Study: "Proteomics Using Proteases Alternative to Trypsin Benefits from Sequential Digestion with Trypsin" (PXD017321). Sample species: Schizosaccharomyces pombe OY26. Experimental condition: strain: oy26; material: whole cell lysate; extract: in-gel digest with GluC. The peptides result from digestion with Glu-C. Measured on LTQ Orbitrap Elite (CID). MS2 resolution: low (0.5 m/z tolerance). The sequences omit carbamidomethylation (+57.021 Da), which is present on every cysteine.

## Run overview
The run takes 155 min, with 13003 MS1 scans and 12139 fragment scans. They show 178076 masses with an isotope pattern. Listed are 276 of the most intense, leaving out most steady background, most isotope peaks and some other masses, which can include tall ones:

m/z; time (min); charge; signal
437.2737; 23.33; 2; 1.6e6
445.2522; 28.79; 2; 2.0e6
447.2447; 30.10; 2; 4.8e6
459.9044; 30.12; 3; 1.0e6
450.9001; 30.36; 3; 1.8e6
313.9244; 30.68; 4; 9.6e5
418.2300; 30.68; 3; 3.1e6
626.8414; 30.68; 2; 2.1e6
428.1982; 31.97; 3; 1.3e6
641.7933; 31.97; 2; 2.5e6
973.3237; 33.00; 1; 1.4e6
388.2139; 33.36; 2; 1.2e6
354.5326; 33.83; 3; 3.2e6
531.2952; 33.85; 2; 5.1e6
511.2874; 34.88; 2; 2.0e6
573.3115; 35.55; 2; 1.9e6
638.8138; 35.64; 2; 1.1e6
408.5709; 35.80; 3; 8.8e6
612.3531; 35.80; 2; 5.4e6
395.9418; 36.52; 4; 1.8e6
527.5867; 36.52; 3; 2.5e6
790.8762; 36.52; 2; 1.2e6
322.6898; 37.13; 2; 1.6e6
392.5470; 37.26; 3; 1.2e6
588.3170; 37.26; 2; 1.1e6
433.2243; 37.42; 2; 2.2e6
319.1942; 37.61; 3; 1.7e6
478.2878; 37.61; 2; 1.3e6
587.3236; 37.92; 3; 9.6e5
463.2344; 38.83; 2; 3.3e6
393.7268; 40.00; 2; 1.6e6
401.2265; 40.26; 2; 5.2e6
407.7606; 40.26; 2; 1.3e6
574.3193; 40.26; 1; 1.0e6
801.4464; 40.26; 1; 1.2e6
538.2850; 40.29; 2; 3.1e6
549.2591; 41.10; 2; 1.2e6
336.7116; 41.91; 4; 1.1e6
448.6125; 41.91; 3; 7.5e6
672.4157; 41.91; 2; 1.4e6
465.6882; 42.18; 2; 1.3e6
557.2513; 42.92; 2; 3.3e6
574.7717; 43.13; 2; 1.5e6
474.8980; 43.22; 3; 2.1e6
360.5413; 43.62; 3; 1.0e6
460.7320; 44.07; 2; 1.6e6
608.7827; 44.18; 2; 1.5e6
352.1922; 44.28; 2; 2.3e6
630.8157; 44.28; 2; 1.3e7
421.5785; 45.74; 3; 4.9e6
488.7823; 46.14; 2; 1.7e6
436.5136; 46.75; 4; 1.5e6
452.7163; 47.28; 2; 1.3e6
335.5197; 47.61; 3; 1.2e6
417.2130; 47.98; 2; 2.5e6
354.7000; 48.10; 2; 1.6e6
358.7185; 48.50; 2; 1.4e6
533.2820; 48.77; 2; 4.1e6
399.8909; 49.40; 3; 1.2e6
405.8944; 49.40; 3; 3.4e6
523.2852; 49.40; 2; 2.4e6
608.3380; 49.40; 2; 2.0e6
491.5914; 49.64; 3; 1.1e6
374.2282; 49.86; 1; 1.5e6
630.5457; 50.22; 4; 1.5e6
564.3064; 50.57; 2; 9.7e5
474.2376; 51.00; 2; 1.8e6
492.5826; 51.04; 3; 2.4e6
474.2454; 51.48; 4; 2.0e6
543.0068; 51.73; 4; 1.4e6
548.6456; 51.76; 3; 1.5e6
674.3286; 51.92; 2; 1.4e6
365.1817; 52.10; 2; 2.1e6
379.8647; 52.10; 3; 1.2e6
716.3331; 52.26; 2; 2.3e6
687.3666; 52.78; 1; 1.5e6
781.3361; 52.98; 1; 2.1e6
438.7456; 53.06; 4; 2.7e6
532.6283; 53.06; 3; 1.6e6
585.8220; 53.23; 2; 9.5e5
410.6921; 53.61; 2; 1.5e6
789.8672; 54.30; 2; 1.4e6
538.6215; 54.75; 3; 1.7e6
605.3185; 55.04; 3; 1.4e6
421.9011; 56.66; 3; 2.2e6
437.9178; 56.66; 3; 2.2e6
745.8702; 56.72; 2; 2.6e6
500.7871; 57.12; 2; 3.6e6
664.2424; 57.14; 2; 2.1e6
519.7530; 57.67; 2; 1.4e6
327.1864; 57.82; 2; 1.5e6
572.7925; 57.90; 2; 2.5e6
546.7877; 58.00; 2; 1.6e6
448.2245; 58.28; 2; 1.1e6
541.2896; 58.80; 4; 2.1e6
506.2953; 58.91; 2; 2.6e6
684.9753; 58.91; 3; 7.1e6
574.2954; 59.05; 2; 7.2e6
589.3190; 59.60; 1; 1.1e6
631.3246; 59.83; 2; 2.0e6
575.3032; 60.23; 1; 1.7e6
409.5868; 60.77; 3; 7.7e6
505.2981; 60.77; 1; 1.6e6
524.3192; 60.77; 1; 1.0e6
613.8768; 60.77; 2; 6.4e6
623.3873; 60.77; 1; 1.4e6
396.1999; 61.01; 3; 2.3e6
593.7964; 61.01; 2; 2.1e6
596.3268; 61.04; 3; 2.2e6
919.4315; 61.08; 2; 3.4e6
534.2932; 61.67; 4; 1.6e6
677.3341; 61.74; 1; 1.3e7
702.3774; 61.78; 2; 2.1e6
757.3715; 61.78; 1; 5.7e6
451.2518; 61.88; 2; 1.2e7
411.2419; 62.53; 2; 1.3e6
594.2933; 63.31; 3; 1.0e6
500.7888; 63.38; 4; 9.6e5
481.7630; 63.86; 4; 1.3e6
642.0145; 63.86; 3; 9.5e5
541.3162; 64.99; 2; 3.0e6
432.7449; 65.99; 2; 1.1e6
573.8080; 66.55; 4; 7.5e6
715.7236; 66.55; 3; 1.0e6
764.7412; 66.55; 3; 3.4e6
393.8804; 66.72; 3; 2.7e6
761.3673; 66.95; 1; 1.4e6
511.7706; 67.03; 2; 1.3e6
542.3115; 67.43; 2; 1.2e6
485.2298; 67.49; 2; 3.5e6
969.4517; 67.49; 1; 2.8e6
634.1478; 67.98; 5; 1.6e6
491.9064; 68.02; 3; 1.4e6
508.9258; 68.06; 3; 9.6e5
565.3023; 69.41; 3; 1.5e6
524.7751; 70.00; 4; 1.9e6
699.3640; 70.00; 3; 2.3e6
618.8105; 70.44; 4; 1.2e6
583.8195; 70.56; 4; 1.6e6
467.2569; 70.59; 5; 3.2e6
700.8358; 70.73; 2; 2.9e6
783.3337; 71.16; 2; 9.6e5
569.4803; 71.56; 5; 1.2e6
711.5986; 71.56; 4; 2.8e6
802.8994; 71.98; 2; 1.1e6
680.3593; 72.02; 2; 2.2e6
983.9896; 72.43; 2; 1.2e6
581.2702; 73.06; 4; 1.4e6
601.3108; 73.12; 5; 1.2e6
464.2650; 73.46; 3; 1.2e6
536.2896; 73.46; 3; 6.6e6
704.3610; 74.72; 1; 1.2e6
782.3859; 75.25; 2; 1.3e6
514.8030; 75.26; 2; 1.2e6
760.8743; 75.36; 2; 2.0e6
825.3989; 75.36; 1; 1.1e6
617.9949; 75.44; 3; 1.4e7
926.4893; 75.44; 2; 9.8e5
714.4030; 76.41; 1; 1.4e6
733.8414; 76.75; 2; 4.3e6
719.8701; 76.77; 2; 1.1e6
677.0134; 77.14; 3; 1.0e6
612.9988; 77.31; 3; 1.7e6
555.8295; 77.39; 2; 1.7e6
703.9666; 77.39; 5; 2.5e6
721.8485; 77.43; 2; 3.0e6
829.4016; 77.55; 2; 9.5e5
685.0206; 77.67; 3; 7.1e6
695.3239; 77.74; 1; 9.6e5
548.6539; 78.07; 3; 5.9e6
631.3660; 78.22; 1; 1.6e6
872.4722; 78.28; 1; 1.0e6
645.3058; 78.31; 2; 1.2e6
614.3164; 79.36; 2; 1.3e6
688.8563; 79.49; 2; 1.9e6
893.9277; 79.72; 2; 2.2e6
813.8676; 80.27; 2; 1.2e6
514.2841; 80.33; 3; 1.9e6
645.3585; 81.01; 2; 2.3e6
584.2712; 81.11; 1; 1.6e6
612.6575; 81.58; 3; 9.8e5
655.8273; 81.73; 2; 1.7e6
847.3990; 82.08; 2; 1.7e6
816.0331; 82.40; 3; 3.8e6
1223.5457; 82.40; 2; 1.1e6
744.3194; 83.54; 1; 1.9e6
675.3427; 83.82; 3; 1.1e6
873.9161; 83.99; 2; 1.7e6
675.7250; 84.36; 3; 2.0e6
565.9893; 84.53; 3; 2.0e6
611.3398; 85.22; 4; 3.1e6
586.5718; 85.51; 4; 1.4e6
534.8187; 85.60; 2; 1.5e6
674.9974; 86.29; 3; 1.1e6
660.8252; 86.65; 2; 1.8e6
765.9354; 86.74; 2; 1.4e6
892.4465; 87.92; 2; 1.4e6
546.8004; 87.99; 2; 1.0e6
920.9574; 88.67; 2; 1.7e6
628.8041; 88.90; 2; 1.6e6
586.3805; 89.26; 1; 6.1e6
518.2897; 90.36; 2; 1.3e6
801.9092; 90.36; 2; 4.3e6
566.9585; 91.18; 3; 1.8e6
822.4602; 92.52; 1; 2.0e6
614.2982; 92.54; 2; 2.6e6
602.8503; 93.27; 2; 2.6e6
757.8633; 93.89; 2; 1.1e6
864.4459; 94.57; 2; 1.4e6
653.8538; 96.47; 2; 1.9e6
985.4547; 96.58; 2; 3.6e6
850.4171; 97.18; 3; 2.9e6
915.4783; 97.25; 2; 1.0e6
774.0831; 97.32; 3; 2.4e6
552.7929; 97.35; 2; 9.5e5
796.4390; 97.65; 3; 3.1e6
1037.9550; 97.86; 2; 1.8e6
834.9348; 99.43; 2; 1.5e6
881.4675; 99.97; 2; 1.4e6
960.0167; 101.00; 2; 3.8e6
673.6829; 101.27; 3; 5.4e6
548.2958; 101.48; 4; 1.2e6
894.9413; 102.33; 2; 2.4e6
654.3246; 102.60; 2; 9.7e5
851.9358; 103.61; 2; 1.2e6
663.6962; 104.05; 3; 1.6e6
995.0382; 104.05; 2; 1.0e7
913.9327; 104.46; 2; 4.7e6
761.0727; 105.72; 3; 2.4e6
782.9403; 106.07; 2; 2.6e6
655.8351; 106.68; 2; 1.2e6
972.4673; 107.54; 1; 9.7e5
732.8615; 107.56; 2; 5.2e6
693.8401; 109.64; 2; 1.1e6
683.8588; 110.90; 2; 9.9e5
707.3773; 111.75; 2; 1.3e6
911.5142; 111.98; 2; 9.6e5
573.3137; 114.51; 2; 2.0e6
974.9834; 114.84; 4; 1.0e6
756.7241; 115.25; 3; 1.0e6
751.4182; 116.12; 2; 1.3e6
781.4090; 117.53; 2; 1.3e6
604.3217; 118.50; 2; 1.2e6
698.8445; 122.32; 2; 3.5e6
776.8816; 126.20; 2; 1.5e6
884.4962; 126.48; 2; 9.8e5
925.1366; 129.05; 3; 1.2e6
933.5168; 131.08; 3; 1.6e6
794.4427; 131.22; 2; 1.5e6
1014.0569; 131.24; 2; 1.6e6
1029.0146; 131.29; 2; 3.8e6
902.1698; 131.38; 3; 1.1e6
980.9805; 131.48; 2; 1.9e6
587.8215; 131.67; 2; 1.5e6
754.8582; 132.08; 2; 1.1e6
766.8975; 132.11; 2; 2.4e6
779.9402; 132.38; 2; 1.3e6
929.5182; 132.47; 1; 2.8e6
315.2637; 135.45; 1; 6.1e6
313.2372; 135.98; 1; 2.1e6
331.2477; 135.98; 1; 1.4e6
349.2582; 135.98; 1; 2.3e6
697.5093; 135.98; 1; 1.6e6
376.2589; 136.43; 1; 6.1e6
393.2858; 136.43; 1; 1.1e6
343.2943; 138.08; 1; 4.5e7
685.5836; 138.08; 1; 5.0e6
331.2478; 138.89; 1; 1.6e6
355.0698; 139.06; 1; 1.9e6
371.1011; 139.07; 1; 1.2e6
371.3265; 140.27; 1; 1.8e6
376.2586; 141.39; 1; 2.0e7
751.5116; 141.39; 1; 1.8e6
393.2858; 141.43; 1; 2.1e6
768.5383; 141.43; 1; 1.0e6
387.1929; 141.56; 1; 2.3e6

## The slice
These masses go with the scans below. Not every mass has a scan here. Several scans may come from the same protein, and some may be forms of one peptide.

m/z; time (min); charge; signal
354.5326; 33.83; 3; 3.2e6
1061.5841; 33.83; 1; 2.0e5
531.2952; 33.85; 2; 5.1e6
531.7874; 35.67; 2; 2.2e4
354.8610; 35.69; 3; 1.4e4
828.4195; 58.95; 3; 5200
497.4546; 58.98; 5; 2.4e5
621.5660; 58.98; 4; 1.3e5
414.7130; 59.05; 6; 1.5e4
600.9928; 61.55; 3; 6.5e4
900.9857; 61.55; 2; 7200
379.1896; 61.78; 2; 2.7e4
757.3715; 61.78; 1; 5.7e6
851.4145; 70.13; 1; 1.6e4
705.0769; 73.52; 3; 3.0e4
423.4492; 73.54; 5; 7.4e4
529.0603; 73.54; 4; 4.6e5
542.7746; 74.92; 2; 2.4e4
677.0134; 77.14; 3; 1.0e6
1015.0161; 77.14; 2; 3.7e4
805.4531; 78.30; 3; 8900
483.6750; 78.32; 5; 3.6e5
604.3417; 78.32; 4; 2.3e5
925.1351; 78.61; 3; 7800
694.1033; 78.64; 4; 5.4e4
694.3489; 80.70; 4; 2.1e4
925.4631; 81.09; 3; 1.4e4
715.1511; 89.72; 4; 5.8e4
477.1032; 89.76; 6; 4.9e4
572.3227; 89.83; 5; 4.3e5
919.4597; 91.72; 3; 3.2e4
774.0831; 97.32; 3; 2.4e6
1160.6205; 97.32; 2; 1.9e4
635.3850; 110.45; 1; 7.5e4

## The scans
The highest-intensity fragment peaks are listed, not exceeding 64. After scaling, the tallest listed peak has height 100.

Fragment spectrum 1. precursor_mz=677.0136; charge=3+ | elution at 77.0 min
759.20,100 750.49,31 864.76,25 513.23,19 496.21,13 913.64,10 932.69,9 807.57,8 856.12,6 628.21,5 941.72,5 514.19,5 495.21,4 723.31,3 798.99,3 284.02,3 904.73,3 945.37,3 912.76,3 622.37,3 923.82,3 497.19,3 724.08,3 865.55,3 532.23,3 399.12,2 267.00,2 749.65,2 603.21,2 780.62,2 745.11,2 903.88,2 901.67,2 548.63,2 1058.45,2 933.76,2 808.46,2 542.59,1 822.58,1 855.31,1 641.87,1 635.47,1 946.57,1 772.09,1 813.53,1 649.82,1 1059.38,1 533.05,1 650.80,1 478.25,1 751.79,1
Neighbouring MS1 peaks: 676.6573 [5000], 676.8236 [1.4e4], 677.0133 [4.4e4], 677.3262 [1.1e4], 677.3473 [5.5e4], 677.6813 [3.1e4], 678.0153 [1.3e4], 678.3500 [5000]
Peptide matches: {"QVQIWRRSYDIAPPNGE": 0.99}
Protein: Phosphoglycerate mutase (gpm1, P36623)
Marked peaks: {"y4-NH3": 399.12, "y5-H2O": 495.21, "y5-NH3": 496.21, "y5-NH3 isotope": 497.19, "y5": 513.23, "y5 isotope": 514.19, "b11++": 723.31, "b12++": 759.20, "b13++": 807.57, "b14++": 856.12, "b16-H2O++": 932.69, "b16++": 941.72}

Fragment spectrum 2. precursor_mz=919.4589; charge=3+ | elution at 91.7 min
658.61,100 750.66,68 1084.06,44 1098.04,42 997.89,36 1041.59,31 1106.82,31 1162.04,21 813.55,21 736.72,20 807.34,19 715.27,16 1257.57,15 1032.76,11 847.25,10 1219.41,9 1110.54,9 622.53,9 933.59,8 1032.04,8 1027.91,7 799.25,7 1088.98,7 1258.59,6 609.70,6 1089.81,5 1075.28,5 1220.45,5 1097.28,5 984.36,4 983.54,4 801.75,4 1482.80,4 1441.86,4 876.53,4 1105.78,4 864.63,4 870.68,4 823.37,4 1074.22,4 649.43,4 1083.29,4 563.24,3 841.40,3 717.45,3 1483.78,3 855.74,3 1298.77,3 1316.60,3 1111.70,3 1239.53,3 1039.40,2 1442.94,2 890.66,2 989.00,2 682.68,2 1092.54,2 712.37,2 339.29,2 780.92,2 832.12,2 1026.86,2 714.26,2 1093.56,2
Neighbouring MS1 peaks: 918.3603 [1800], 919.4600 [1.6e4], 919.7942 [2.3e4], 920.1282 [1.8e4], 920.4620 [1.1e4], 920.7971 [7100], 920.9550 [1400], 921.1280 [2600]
Peptide matches: {"(pyro)-QVQIWRRSYDIAPPNGESLKDTAE": 0.90}
Protein: Phosphoglycerate mutase (gpm1, P36623)
Marked peaks: {"b3": 339.29, "y5": 563.24, "b16+++": 622.53, "b10++": 658.61, "b11++": 715.27, "b12++": 750.66, "b21+++": 813.55, "b14++ or b22+++": 847.25, "b17++": 997.89, "b18-H2O++": 1032.04, "b19++": 1098.04, "b20++": 1162.04, "b21++": 1219.41, "y12": 1257.57, "y12 isotope": 1258.59, "y14": 1441.86, "y14 isotope": 1442.94}

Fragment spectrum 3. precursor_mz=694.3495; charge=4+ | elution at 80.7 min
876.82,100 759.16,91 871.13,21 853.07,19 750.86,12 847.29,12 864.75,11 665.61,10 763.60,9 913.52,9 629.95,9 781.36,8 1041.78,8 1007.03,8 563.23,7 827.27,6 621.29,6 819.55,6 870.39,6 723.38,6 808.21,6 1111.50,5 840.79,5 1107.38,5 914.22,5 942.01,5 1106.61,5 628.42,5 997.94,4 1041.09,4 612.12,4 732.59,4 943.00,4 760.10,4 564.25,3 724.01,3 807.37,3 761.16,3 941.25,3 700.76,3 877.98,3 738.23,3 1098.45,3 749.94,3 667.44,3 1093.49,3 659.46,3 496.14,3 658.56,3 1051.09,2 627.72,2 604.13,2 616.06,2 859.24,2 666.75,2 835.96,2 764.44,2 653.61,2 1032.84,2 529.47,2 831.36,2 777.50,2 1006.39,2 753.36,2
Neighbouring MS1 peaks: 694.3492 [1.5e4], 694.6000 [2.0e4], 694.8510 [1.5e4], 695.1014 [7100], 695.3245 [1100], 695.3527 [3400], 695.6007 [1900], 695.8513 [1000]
Peptide matches: {"QVQIWRRSYDIAPPN(deam)GESLKDTAE": 0.90}
Protein: Phosphoglycerate mutase (gpm1, P36623)
Marked peaks: {"y5": 563.23, "y5 isotope": 564.25, "y12++": 629.95, "b12++": 759.16, "y7 or y20-H2O+++": 763.60, "b22+++": 853.07, "b23+++": 876.82, "b15++": 913.52}

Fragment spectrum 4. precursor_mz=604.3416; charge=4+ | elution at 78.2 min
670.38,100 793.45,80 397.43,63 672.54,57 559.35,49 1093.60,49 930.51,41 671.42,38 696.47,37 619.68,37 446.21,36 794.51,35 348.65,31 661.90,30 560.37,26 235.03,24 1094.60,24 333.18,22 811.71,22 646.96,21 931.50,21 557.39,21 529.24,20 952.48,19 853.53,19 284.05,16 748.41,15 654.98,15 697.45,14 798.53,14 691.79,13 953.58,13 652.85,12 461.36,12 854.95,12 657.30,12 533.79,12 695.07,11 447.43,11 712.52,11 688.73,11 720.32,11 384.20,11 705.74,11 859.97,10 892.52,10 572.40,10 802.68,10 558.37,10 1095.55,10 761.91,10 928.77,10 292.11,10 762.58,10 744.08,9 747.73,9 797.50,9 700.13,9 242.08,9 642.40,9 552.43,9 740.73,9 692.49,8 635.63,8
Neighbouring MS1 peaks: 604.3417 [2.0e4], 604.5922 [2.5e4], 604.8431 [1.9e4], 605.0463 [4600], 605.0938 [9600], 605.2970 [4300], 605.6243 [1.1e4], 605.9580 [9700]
Peptide matches: {"TAERVLPYYKSTIVPHILKGE": 0.99}
Protein: Phosphoglycerate mutase (gpm1, P36623)
Marked peaks: {"y3": 333.18, "y6++": 348.65, "b7++": 384.20, "y7++": 397.43, "y4": 446.21, "b5": 557.39, "b5 isotope": 558.37, "y5": 559.35, "b16+++": 619.68, "a6": 642.40, "b11++": 654.98, "b6": 670.38, "b6 isotope": 671.42, "y6": 696.47, "y6 isotope": 697.45, "b13++": 761.91, "y7": 793.45, "y7 isotope": 794.51, "b14++": 811.71, "b15++": 859.97, "y8": 892.52, "b16++": 928.77, "b8": 930.51, "b8 isotope": 931.50, "b9": 1093.60, "b9 isotope": 1094.60}

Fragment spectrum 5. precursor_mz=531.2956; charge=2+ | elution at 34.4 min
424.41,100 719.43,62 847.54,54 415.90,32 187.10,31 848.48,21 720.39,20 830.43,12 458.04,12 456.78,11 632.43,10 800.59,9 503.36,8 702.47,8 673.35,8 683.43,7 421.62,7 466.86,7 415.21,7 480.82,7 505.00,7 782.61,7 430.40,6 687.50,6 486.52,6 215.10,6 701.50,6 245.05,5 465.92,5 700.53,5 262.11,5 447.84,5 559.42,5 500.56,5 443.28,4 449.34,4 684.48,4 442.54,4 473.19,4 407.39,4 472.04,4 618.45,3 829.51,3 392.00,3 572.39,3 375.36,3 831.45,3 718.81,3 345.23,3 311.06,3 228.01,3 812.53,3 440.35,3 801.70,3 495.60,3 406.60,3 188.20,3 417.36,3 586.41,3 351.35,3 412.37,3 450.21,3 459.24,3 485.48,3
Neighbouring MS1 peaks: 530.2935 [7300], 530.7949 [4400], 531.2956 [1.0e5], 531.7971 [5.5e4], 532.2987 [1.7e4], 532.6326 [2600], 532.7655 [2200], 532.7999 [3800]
Peptide matches: {"TIKSEKLNE": 0.99}
Protein: Phosphoglycerate mutase (gpm1, P36623)
Marked peaks: {"a2": 187.10, "y2": 262.11, "y3": 375.36, "b4-H2O": 412.37, "y7++": 424.41, "b4": 430.40, "b8++": 458.04, "y4": 503.36, "b5": 559.42, "y5": 632.43, "b6": 687.50, "y6-H2O": 701.50, "y6": 719.43, "y6 isotope": 720.39, "b7-H2O": 782.61, "b7": 800.59, "b7 isotope": 801.70, "y7-H2O": 829.51, "y7-NH3": 830.43, "y7-NH3 isotope": 831.45, "y7": 847.54, "y7 isotope": 848.48}

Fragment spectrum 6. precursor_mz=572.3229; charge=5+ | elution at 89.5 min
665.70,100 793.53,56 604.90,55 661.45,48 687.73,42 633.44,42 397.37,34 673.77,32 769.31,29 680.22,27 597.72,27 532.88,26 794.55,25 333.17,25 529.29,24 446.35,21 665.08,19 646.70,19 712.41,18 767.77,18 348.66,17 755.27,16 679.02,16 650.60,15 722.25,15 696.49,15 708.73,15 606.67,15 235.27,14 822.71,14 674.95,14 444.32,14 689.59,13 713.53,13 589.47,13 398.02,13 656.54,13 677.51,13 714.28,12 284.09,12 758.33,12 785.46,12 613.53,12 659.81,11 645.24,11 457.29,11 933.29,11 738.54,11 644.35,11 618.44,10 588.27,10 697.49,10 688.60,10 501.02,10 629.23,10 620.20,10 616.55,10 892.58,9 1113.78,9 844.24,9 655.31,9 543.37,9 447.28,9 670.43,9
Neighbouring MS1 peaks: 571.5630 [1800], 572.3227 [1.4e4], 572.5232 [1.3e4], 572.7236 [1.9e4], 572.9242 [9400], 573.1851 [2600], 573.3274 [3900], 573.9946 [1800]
Relative to scan 4, this peptide measures about 443.24 Da heavier. The peaks in common include scan 4's y3, y4, y6, y7, y7++ and y8. Shifted by that mass: that scan's b6 to 1113.78 (b10 here).
Peptide matches: {"SLKDTAERVLPYYKSTIVPHILKGE": 0.99}
Protein: Phosphoglycerate mutase (gpm1, P36623)
Marked peaks: {"y3": 333.17, "y7++": 397.37, "b4": 444.32, "y4": 446.35, "b9++": 501.02, "b6": 616.55, "y12++": 661.45, "b12++": 687.73, "y6": 696.49, "b13++": 769.31, "y7": 793.53, "y7 isotope": 794.55, "y8": 892.58, "b10": 1113.78}

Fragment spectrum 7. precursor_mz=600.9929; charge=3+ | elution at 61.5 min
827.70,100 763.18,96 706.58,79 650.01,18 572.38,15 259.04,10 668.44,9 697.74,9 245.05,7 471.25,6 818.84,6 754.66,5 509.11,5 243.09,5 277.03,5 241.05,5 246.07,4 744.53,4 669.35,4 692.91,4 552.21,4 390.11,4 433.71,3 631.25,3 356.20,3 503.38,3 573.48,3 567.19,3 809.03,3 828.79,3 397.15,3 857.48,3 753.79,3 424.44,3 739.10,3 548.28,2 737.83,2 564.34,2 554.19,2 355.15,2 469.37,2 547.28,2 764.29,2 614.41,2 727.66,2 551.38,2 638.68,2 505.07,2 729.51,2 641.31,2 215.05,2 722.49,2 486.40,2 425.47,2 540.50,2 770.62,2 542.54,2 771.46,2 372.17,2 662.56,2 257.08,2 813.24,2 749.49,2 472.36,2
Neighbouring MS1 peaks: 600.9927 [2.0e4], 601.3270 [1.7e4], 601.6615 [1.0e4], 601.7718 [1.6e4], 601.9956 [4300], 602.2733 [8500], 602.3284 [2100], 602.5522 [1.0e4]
Peptide matches: {"ALQRAQKTCQIILEE": 0.99}
Protein: Phosphoglycerate mutase (gpm1, P36623)
Marked peaks: {"y2-H2O": 259.04, "y2": 277.03, "b4": 469.37, "b11++": 650.01, "b6": 668.44, "b6 isotope": 669.35, "b12-H2O++ or b12-NH3++": 697.74, "b12++": 706.58, "y6": 744.53, "b13++": 763.18, "y13++": 809.03, "b14++": 827.70}

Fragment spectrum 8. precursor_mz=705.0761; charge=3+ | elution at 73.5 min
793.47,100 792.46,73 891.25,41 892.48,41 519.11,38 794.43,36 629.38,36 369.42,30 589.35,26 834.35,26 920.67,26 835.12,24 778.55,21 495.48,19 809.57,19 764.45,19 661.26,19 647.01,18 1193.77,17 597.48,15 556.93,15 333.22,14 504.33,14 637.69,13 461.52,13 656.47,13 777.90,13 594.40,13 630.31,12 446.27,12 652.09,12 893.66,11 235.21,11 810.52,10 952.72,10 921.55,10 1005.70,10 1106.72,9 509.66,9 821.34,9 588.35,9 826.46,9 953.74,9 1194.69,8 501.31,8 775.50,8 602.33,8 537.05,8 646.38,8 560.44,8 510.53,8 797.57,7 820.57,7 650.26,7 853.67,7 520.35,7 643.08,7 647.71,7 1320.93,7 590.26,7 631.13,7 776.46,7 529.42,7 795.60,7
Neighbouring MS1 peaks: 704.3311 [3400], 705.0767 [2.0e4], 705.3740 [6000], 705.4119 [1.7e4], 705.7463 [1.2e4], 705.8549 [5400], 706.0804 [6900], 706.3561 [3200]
Relative to scan 4, the neutral mass is about 301.13 Da lighter. The peaks in common include scan 4's y3, y4 and y7. Moved by the same mass, divided by the ion's charge: that scan's b6 to 369.42 (b3 here), b8 to 629.38 (b5 here), b9 to 792.46 (b6 here), b11++ to 504.33 (b8++ here), b16++ to 777.90 (b13++ here).
Peptide matches: {"RVLPYYKSTIVPHILKGE": 0.99}
Protein: Phosphoglycerate mutase (gpm1, P36623)
Marked peaks: {"y3": 333.22, "b3": 369.42, "y4": 446.27, "b8++": 504.33, "b13+++": 519.11, "b14+++": 556.93, "b15+++": 594.40, "y11++": 597.48, "b10-H2O++": 602.33, "b5": 629.38, "b5 isotope": 630.31, "b11-H2O++": 652.09, "b11++ or y12++": 661.26, "a6": 764.45, "y7-H2O or b6-NH3": 775.50, "b13++": 777.90, "b6": 792.46, "y7": 793.47, "y7 isotope": 794.43, "b15++": 891.25, "b7 or y16-H2O++": 920.67, "y9": 1005.70, "y10": 1106.72, "y11": 1193.77, "y11 isotope": 1194.69, "b11": 1320.93}

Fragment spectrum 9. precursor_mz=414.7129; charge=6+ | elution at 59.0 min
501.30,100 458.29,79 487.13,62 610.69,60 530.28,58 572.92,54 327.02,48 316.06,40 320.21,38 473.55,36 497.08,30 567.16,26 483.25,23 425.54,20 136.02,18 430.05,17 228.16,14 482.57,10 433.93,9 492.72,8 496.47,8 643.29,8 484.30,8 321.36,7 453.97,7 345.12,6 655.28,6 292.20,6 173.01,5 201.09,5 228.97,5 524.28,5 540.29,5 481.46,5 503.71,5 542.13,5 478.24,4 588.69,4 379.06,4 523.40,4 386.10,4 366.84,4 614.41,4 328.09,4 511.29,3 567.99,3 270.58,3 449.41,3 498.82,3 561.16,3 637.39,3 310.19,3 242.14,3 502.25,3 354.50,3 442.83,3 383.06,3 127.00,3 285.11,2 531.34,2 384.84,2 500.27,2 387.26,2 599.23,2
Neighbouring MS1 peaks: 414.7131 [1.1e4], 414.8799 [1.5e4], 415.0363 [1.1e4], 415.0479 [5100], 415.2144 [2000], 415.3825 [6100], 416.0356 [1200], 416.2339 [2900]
Peptide matches: {"RYYGDLQGLNKDDARKKWGAE": 0.99}
Protein: Phosphoglycerate mutase (gpm1, P36623)
Marked peaks: {"immonium Y": 136.02, "a2": 292.20, "b2": 320.21, "y12+++ or y8++": 473.55, "b3": 483.25, "b3 isotope": 484.30, "y14+++": 530.28, "b4": 540.29, "y15+++": 572.92, "y16+++": 610.69, "b5": 655.28}

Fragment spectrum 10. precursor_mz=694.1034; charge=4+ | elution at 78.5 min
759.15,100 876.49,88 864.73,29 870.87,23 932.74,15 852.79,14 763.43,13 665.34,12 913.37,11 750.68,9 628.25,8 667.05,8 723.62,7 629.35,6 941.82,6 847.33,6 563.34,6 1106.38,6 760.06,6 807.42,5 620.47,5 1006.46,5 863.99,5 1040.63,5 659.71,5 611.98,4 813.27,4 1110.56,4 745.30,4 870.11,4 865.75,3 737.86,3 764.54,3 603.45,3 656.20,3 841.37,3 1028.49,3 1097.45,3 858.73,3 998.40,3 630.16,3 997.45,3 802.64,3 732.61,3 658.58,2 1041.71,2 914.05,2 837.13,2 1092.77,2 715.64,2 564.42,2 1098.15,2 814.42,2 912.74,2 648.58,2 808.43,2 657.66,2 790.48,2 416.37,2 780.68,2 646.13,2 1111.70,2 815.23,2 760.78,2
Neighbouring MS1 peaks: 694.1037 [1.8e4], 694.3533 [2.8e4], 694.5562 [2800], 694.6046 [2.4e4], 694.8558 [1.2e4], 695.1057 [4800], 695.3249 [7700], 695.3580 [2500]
Against scan 3, this peptide measures about 0.98 Da lighter. Shared peaks include that scan's b12++, b15++, b22+++, b23+++ and y5.
Peptide matches: {"QVQIWRRSYDIAPPNGESLKDTAE": 0.90}
Protein: Phosphoglycerate mutase (gpm1, P36623)
Marked peaks: {"y5": 563.34, "y5 isotope": 564.42, "b16+++": 628.25, "b12++": 759.15, "y7": 763.43, "y7 isotope": 764.54, "b22+++": 852.79, "b23+++": 876.49, "b15++": 913.37, "b16-H2O++": 932.74}

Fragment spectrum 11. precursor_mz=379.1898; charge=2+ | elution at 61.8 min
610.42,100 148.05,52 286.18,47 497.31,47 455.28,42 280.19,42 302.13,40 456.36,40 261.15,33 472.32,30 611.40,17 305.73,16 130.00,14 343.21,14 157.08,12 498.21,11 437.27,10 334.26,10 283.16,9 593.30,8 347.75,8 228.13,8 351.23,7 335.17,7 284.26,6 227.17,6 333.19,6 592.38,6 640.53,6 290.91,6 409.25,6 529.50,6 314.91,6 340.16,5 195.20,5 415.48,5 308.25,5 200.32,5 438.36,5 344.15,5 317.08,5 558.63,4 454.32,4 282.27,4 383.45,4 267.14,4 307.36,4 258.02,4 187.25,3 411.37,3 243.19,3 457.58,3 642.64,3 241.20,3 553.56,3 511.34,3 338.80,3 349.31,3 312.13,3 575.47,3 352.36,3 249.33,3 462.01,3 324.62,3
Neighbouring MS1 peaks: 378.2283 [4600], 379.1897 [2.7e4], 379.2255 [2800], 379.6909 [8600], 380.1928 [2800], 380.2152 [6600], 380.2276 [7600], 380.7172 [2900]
Peptide matches: {"VGEPNLE": 0.90}
Protein: Phosphoglycerate mutase (gpm1, P36623)
Marked peaks: {"y1-H2O": 130.00, "y1": 148.05, "b2": 157.08, "y2-H2O": 243.19, "y2": 261.15, "b3": 286.18, "y4-H2O": 454.32, "y4-NH3": 455.28, "y4": 472.32, "b5": 497.31, "b5 isotope": 498.21, "b6-H2O": 592.38, "b6-NH3": 593.30, "b6": 610.42, "b6 isotope": 611.40}

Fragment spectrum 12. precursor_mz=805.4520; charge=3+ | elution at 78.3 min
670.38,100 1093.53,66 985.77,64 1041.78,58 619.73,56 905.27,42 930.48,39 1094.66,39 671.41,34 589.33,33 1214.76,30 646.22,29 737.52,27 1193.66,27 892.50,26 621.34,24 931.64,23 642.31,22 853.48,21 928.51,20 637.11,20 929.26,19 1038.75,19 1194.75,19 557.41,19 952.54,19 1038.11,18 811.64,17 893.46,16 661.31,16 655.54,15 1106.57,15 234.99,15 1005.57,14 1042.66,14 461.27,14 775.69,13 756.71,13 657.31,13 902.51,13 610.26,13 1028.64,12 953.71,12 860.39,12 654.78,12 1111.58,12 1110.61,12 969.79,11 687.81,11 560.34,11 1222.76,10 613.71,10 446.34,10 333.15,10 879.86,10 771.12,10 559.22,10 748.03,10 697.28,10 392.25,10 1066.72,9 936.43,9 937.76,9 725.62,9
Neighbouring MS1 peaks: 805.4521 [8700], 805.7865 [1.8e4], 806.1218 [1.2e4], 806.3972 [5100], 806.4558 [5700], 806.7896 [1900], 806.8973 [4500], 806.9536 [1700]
Same neutral mass as scan 4, in a different charge state and at about the same time. Shared peaks include scan 4's b9, b11++, b14++, b16++, y3, y4, y5 and y8.
Peptide matches: {"TAERVLPYYKSTIVPHILKGE": 0.99}
Protein: Phosphoglycerate mutase (gpm1, P36623)
Marked peaks: {"y3": 333.15, "y4": 446.34, "b5": 557.41, "y5": 559.22, "b16+++ or y16+++": 619.73, "b11++": 654.78, "y12++": 661.31, "b6": 670.38, "b6 isotope": 671.41, "b14++": 811.64, "y8": 892.50, "y8 isotope": 893.46, "a8": 902.51, "b16++": 928.51, "b8": 930.48, "b8 isotope": 931.64, "y9": 1005.57, "b18++": 1041.78, "b9": 1093.53, "b9 isotope": 1094.66, "y10": 1106.57, "y11": 1193.66, "y11 isotope": 1194.75}

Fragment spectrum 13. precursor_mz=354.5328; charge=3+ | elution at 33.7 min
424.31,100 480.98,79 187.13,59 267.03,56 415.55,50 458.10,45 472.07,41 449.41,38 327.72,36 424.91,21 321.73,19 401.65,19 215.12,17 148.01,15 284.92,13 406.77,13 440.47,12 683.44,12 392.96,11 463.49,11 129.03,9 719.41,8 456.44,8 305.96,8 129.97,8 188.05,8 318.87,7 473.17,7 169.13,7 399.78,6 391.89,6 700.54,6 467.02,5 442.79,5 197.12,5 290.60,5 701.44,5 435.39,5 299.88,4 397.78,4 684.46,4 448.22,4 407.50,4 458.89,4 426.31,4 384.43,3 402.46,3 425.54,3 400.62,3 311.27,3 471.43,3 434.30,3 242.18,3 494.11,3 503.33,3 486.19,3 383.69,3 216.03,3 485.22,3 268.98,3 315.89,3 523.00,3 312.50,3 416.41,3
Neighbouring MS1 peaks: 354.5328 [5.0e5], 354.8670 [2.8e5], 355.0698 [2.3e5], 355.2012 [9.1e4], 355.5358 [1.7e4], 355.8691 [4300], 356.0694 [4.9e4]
The same neutral mass as scan 5, at another charge. Shared peaks include scan 5's b8++, y4, y6 and y7++.
Peptide matches: {"TIKSEKLNE": 0.99}
Protein: Phosphoglycerate mutase (gpm1, P36623)
Marked peaks: {"y1": 148.01, "a2": 187.13, "b2-H2O": 197.12, "b2": 215.12, "y7++": 424.31, "b8++": 458.10, "y8++": 480.98, "y4": 503.33, "y6": 719.41}

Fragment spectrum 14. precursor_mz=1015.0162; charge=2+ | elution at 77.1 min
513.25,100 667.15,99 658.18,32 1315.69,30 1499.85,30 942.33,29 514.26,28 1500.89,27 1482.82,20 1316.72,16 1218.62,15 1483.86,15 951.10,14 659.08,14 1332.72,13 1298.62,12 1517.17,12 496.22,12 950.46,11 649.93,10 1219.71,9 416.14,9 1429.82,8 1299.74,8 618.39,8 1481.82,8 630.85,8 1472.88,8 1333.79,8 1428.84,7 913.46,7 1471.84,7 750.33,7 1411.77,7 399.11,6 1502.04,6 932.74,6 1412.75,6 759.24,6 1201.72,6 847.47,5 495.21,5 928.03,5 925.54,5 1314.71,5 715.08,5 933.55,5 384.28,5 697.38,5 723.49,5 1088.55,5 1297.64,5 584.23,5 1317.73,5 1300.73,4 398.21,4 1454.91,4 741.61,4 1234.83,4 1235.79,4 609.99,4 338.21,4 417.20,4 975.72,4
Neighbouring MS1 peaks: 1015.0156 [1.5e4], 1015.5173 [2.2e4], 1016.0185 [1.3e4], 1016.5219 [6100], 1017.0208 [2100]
Peptide matches: {"QVQIWRRSYDIAPPNGE": 0.99}
Protein: Phosphoglycerate mutase (gpm1, P36623)
Marked peaks: {"b3-H2O": 338.21, "y4-H2O": 398.21, "y4-NH3": 399.11, "y4": 416.14, "y5-H2O": 495.21, "y5-NH3": 496.22, "y5": 513.25, "y5 isotope": 514.26, "y6": 584.23, "b10++": 667.15, "y7": 697.38, "b7-NH3": 950.46, "y16++": 951.10, "y11": 1218.62, "y11 isotope": 1219.71, "b10-H2O": 1314.71, "b10-NH3": 1315.69, "b10-NH3 isotope": 1316.72, "b10": 1332.72, "b10 isotope": 1333.79, "b11-NH3": 1428.84, "b12-NH3": 1499.85, "b12-NH3 isotope": 1500.89}

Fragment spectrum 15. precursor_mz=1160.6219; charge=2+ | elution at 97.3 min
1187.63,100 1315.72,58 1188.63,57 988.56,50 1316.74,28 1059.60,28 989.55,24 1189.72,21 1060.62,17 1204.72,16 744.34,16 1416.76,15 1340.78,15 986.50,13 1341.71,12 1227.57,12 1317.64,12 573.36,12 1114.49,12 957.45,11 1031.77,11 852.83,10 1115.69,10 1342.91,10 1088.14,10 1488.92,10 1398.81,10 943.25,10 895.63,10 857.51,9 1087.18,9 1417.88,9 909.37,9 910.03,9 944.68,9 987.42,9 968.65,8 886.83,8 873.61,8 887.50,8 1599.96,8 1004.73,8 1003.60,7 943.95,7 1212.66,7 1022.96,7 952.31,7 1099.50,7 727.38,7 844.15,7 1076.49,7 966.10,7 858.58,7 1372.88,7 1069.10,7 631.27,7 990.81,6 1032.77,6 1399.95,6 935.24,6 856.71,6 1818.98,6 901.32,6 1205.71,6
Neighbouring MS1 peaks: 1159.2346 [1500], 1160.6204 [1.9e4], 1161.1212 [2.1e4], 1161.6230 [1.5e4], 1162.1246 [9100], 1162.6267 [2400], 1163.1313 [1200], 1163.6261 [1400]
Relative to scan 7, the neutral mass is about 519.27 Da heavier. Recurring here: that scan's y6. Shifted by that mass, divided by the ion's charge: that scan's b4 to 988.56 (b9 here), b6 to 1187.63 (b11 here), b12++ to 966.10 (b17++ here), b14++ to 1087.18 (b19++ here).
Peptide matches: {"IAFTSALQRAQKTCQIILEE": 0.99}
Protein: Phosphoglycerate mutase (gpm1, P36623)
Marked peaks: {"b6-H2O": 573.36, "y10++": 631.27, "y6-NH3": 727.38, "y6": 744.34, "y7-NH3": 887.50, "y16++": 944.68, "b17++": 966.10, "b9": 988.56, "b9 isotope": 989.55, "b10": 1059.60, "b10 isotope": 1060.62, "b19++": 1087.18, "b11": 1187.63, "b11 isotope": 1188.63, "b12": 1315.72, "b12 isotope": 1316.74, "b13-H2O": 1398.81, "b13-H2O isotope": 1399.95, "b13": 1416.76, "b13 isotope": 1417.88, "y12": 1488.92}

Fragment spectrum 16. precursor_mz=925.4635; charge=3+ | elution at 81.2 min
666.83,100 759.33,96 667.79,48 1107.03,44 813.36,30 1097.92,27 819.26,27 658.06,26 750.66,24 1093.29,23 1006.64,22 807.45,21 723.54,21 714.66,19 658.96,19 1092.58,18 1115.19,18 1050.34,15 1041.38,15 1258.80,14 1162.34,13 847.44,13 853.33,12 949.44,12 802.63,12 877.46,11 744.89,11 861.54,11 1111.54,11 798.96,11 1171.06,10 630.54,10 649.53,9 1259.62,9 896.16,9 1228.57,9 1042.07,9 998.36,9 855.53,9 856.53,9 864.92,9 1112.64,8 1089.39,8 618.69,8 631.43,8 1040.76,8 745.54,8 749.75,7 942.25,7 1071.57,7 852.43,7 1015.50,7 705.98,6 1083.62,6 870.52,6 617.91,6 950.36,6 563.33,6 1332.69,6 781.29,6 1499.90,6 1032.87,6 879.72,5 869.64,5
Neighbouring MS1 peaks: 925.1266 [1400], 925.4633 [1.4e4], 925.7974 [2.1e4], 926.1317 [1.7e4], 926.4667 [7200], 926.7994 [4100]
Relative to scan 2, this peptide measures about 18.01 Da heavier. Recurring here: that scan's y5. Shifted by that mass, divided by the ion's charge: that scan's b12++ to 759.33, b17++ to 1006.64, b19++ to 1107.03, b20++ to 1171.06, b21++ to 1228.57.
Peptide matches: {"QVQIWRRSYDIAPPN(deam)GESLKDTAE": 0.90}
Protein: Phosphoglycerate mutase (gpm1, P36623)
Marked peaks: {"y5": 563.33, "b10++": 666.83, "b11++": 723.54, "b12++": 759.33, "b13++ or y21+++": 807.45, "b21+++": 819.26, "b16++": 942.25, "y9": 949.44, "y9 isotope": 950.36, "b17++": 1006.64, "b18++": 1050.34, "b19++": 1107.03, "b20++": 1171.06, "b21++": 1228.57, "b10": 1332.69}

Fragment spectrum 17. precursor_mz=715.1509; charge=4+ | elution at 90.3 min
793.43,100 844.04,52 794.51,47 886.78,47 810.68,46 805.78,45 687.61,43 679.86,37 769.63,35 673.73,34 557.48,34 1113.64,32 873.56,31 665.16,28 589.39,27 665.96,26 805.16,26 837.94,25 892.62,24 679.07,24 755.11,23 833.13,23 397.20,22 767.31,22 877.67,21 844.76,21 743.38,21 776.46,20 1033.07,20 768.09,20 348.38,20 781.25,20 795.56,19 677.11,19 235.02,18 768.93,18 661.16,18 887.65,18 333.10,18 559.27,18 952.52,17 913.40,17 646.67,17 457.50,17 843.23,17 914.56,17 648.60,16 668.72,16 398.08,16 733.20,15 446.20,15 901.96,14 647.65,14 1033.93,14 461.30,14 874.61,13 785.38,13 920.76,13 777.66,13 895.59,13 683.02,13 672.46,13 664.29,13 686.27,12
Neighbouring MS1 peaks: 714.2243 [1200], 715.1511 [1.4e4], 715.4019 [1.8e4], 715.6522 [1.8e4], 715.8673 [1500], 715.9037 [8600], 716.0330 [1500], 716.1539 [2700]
Same neutral mass as scan 6, at another charge. Shared peaks include scan 6's b10, b12++, y3, y4, y7 and y8.
Peptide matches: {"SLKDTAERVLPYYKSTIVPHILKGE": 0.99}
Protein: Phosphoglycerate mutase (gpm1, P36623)
Marked peaks: {"y3": 333.10, "y4": 446.20, "b10++": 557.48, "y5": 559.27, "b12++": 687.61, "y13++": 743.38, "y7-NH3": 776.46, "y7-NH3 isotope": 777.66, "y7": 793.43, "y7 isotope": 794.51, "y21+++": 805.78, "b14++": 833.13, "y22+++": 844.04, "y23+++": 886.78, "y8": 892.62, "b18++": 1033.07, "b10": 1113.64}

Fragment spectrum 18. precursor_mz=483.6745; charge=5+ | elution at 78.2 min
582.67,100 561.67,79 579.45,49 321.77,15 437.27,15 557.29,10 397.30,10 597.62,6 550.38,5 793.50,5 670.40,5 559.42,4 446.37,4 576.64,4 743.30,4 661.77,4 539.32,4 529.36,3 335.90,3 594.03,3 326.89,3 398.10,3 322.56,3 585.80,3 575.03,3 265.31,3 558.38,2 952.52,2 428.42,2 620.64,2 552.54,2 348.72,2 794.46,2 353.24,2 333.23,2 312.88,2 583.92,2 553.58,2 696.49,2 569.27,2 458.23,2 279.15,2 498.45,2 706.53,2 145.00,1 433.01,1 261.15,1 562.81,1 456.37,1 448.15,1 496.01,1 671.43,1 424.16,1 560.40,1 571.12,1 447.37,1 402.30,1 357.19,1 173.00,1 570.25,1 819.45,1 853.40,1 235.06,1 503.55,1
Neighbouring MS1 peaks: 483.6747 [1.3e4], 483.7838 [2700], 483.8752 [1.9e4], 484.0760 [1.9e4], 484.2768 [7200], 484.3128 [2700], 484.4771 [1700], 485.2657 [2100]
The same neutral mass as scan 4, in a different charge state and at about the same time. Recurring here: that scan's b5, b6, y4, y5, y6++, y7 and y7++.
Peptide matches: {"TAERVLPYYKSTIVPHILKGE": 0.99}
Protein: Phosphoglycerate mutase (gpm1, P36623)
Marked peaks: {"b6++": 335.90, "y6++": 348.72, "y7++": 397.30, "b11+++": 437.27, "y4": 446.37, "y4 isotope": 447.37, "a5": 529.36, "b5-H2O": 539.32, "b5": 557.29, "b5 isotope": 558.38, "y5": 559.42, "y5 isotope": 560.40, "y15+++": 582.67, "y11++": 597.62, "b6": 670.40, "b6 isotope": 671.43, "y7": 793.50, "y7 isotope": 794.46}

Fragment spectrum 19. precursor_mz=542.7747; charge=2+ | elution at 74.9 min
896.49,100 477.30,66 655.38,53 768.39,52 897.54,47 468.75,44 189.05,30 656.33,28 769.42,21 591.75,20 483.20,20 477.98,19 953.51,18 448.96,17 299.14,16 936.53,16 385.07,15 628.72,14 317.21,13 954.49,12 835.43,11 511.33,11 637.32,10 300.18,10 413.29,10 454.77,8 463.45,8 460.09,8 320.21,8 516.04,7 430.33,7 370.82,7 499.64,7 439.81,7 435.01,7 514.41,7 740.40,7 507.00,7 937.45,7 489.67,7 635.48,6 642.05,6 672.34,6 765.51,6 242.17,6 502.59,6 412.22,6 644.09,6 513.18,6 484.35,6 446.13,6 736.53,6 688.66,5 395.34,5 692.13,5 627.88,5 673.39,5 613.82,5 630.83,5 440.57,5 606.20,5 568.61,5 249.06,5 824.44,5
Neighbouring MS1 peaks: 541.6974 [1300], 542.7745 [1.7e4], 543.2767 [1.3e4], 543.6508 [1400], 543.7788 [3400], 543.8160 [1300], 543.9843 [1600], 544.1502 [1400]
Against scan 9, this peptide measures about 1398.70 Da lighter. Shared peaks include that scan's b2, b3 and b5.
Peptide matches: {"RYYGDLQGL": 0.99}
Protein: Phosphoglycerate mutase (gpm1, P36623)
Marked peaks: {"y2": 189.05, "y3-H2O": 299.14, "y3": 317.21, "b2": 320.21, "y4-NH3": 413.29, "y4": 430.33, "b7++": 448.96, "b8++": 477.30, "b3": 483.20, "b3 isotope": 484.35, "b5-H2O": 637.32, "b5": 655.38, "b5 isotope": 656.33, "a6": 740.40, "y7": 765.51, "b6": 768.39, "b6 isotope": 769.42, "b7": 896.49, "b7 isotope": 897.54, "b8-NH3": 936.53, "b8-NH3 isotope": 937.45, "b8": 953.51, "b8 isotope": 954.49}

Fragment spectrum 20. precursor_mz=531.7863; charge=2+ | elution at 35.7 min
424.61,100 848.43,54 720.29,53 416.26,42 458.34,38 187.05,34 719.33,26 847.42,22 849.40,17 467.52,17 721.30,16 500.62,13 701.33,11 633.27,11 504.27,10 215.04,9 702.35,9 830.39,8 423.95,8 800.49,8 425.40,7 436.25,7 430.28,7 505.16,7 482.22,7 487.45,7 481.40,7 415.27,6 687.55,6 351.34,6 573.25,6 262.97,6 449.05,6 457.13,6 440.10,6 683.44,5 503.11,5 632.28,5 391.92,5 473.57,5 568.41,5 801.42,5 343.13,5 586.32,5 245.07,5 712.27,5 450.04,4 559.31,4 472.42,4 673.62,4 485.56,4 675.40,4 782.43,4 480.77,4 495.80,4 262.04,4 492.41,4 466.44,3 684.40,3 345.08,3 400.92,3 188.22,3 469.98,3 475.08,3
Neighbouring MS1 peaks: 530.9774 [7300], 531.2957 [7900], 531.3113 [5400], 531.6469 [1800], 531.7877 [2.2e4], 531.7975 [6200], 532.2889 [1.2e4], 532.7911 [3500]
Against scan 5, the neutral mass is about 0.98 Da heavier. Shared peaks include scan 5's b4, b5, b7, b8++ and y7++.
Peptide matches: {"TIKSEKLN(deam)E": 0.99}
Protein: Phosphoglycerate mutase (gpm1, P36623)
Marked peaks: {"a2": 187.05, "b2": 215.04, "y2-H2O": 245.07, "b3": 343.13, "y7++": 424.61, "b4": 430.28, "b8++": 458.34, "y4": 504.27, "b5": 559.31, "y5": 633.27, "y6": 720.29, "y6 isotope": 721.30, "b7-H2O": 782.43, "b7": 800.49, "b7 isotope": 801.42, "y7-H2O": 830.39, "y7": 848.43, "y7 isotope": 849.40}

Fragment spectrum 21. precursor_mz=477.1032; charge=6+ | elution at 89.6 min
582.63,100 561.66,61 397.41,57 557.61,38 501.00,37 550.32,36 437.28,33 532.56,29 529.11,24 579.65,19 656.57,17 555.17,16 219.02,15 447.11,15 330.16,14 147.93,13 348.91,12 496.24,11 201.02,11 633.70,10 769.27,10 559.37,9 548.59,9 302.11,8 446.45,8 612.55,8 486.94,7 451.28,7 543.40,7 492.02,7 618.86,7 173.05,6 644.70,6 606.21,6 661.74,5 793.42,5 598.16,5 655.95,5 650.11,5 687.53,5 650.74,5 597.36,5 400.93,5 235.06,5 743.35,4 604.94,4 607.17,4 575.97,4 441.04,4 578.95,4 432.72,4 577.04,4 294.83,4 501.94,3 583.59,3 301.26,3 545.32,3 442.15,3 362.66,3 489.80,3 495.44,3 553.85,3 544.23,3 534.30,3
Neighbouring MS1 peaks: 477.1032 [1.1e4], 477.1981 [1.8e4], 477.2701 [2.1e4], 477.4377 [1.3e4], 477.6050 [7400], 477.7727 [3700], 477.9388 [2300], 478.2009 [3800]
Same neutral mass as scan 17, in a different charge state. Shared peaks include scan 17's b10++, b12++, y5 and y7.
Peptide matches: {"SLKDTAERVLPYYKSTIVPHILKGE": 0.99}
Protein: Phosphoglycerate mutase (gpm1, P36623)
Marked peaks: {"y1": 147.93, "a2": 173.05, "b2": 201.02, "a3": 301.26, "y6++": 348.91, "y7++": 397.41, "y8++": 447.11, "b9++": 501.00, "b5": 545.32, "y14+++": 550.32, "b10++": 557.61, "y5": 559.37, "y15+++": 582.63, "b12++": 687.53, "b13++": 769.27, "y7": 793.42}

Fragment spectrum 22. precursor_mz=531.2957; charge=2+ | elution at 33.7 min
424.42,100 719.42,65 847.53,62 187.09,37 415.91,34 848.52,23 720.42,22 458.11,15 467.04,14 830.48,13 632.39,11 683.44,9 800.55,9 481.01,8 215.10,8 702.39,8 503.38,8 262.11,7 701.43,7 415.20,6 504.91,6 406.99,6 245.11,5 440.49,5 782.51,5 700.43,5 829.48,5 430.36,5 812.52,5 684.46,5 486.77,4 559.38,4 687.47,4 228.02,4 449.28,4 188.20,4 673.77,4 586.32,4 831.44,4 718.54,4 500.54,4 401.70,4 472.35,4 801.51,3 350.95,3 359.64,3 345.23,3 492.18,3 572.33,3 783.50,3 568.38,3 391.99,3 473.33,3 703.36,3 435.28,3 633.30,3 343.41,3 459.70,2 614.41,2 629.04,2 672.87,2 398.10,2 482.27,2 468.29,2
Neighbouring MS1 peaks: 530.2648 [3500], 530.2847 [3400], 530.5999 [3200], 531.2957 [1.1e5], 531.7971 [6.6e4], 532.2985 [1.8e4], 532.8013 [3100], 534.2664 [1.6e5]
Same precursor as scan 5. The peaks in common include that scan's b7, b8++, y2, y4, y5, y6, y7 and y7++.
Peptide matches: {"TIKSEKLNE": 0.99}
Protein: Phosphoglycerate mutase (gpm1, P36623)
Marked peaks: {"a2": 187.09, "b2": 215.10, "y2-NH3": 245.11, "y2": 262.11, "b3": 343.41, "y7++": 424.42, "b4": 430.36, "b8++": 458.11, "y8++": 481.01, "y4": 503.38, "b5": 559.38, "y5-H2O": 614.41, "y5": 632.39, "y5 isotope": 633.30, "b6": 687.47, "y6-H2O": 701.43, "y6-NH3": 702.39, "y6-NH3 isotope": 703.36, "y6": 719.42, "y6 isotope": 720.42, "b7-H2O": 782.51, "b7": 800.55, "b7 isotope": 801.51, "y7-H2O": 829.48, "y7-NH3": 830.48, "y7-NH3 isotope": 831.44, "y7": 847.53, "y7 isotope": 848.52}

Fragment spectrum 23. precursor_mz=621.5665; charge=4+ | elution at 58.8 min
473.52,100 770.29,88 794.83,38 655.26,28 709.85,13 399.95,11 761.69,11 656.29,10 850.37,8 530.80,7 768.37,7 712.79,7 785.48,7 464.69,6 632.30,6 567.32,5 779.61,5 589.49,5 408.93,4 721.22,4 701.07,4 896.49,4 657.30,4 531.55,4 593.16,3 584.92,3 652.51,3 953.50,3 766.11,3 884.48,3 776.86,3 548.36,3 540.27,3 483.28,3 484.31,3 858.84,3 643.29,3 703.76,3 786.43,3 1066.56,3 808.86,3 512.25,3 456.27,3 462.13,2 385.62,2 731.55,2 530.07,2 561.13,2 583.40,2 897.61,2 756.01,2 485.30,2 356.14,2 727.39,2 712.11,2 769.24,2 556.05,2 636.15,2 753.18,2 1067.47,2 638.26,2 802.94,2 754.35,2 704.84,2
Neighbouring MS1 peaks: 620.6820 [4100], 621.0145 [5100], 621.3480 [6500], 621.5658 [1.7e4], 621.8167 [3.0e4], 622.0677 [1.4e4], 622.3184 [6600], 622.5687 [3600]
The same neutral mass as scan 9, in a different charge state and at about the same time. Shared peaks include that scan's b3, b4 and b5.
Peptide matches: {"RYYGDLQGLNKDDARKKWGAE": 0.99}
Protein: Phosphoglycerate mutase (gpm1, P36623)
Marked peaks: {"y4": 462.13, "y12+++ or y8++": 473.52, "b3": 483.28, "b4": 540.27, "y11++": 652.51, "b5": 655.26, "b5 isotope": 656.29, "y12++": 709.85, "b13-NH3++": 761.69, "y13++": 766.11, "b6": 768.37, "b6 isotope": 769.24, "b13++": 770.29, "y14++": 794.83, "b7": 896.49, "b7 isotope": 897.61, "b8": 953.50, "b9": 1066.56, "b9 isotope": 1067.47}

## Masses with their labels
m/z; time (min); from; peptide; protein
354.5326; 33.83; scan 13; TIKSEKLNE; gpm1
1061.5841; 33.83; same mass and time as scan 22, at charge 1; TIKSEKLNE; gpm1
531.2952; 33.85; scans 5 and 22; TIKSEKLNE; gpm1
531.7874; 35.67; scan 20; TIKSEKLN(deam)E; gpm1
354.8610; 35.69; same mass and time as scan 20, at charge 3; TIKSEKLN(deam)E; gpm1
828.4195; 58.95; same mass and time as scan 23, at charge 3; RYYGDLQGLNKDDARKKWGAE; gpm1
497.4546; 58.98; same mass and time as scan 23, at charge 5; RYYGDLQGLNKDDARKKWGAE; gpm1
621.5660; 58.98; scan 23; RYYGDLQGLNKDDARKKWGAE; gpm1
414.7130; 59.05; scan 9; RYYGDLQGLNKDDARKKWGAE; gpm1
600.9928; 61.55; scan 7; ALQRAQKTCQIILEE; gpm1
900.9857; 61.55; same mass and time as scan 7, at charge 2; ALQRAQKTCQIILEE; gpm1
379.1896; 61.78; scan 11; VGEPNLE; gpm1
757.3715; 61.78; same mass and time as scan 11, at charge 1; VGEPNLE; gpm1
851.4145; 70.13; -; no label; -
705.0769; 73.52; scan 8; RVLPYYKSTIVPHILKGE; gpm1
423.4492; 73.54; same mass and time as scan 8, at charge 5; RVLPYYKSTIVPHILKGE; gpm1
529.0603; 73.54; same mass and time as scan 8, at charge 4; RVLPYYKSTIVPHILKGE; gpm1
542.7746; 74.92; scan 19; RYYGDLQGL; gpm1
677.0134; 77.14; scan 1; QVQIWRRSYDIAPPNGE; gpm1
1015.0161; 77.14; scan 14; QVQIWRRSYDIAPPNGE; gpm1
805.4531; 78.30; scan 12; TAERVLPYYKSTIVPHILKGE; gpm1
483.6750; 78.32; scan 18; TAERVLPYYKSTIVPHILKGE; gpm1
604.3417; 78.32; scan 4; TAERVLPYYKSTIVPHILKGE; gpm1
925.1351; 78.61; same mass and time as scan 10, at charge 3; QVQIWRRSYDIAPPNGESLKDTAE; gpm1
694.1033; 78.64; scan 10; QVQIWRRSYDIAPPNGESLKDTAE; gpm1
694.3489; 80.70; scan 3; QVQIWRRSYDIAPPN(deam)GESLKDTAE; gpm1
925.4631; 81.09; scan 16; QVQIWRRSYDIAPPN(deam)GESLKDTAE; gpm1
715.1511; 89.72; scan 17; SLKDTAERVLPYYKSTIVPHILKGE; gpm1
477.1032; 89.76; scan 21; SLKDTAERVLPYYKSTIVPHILKGE; gpm1
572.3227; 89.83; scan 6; SLKDTAERVLPYYKSTIVPHILKGE; gpm1
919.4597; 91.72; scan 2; (pyro)-QVQIWRRSYDIAPPNGESLKDTAE; gpm1
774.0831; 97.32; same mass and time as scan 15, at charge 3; IAFTSALQRAQKTCQIILEE; gpm1
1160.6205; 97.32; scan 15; IAFTSALQRAQKTCQIILEE; gpm1
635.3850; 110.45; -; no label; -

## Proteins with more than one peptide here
- Scans 1, 2, 3, 4, 5, 6, 7, 8, 9, 10, 11, 12, 13, 14, 15, 16, 17, 18, 19, 20, 21, 22 and 23: 11 peptides of Phosphoglycerate mutase (gpm1, P36623). These scans cover residues 58-156 of its 211 residues.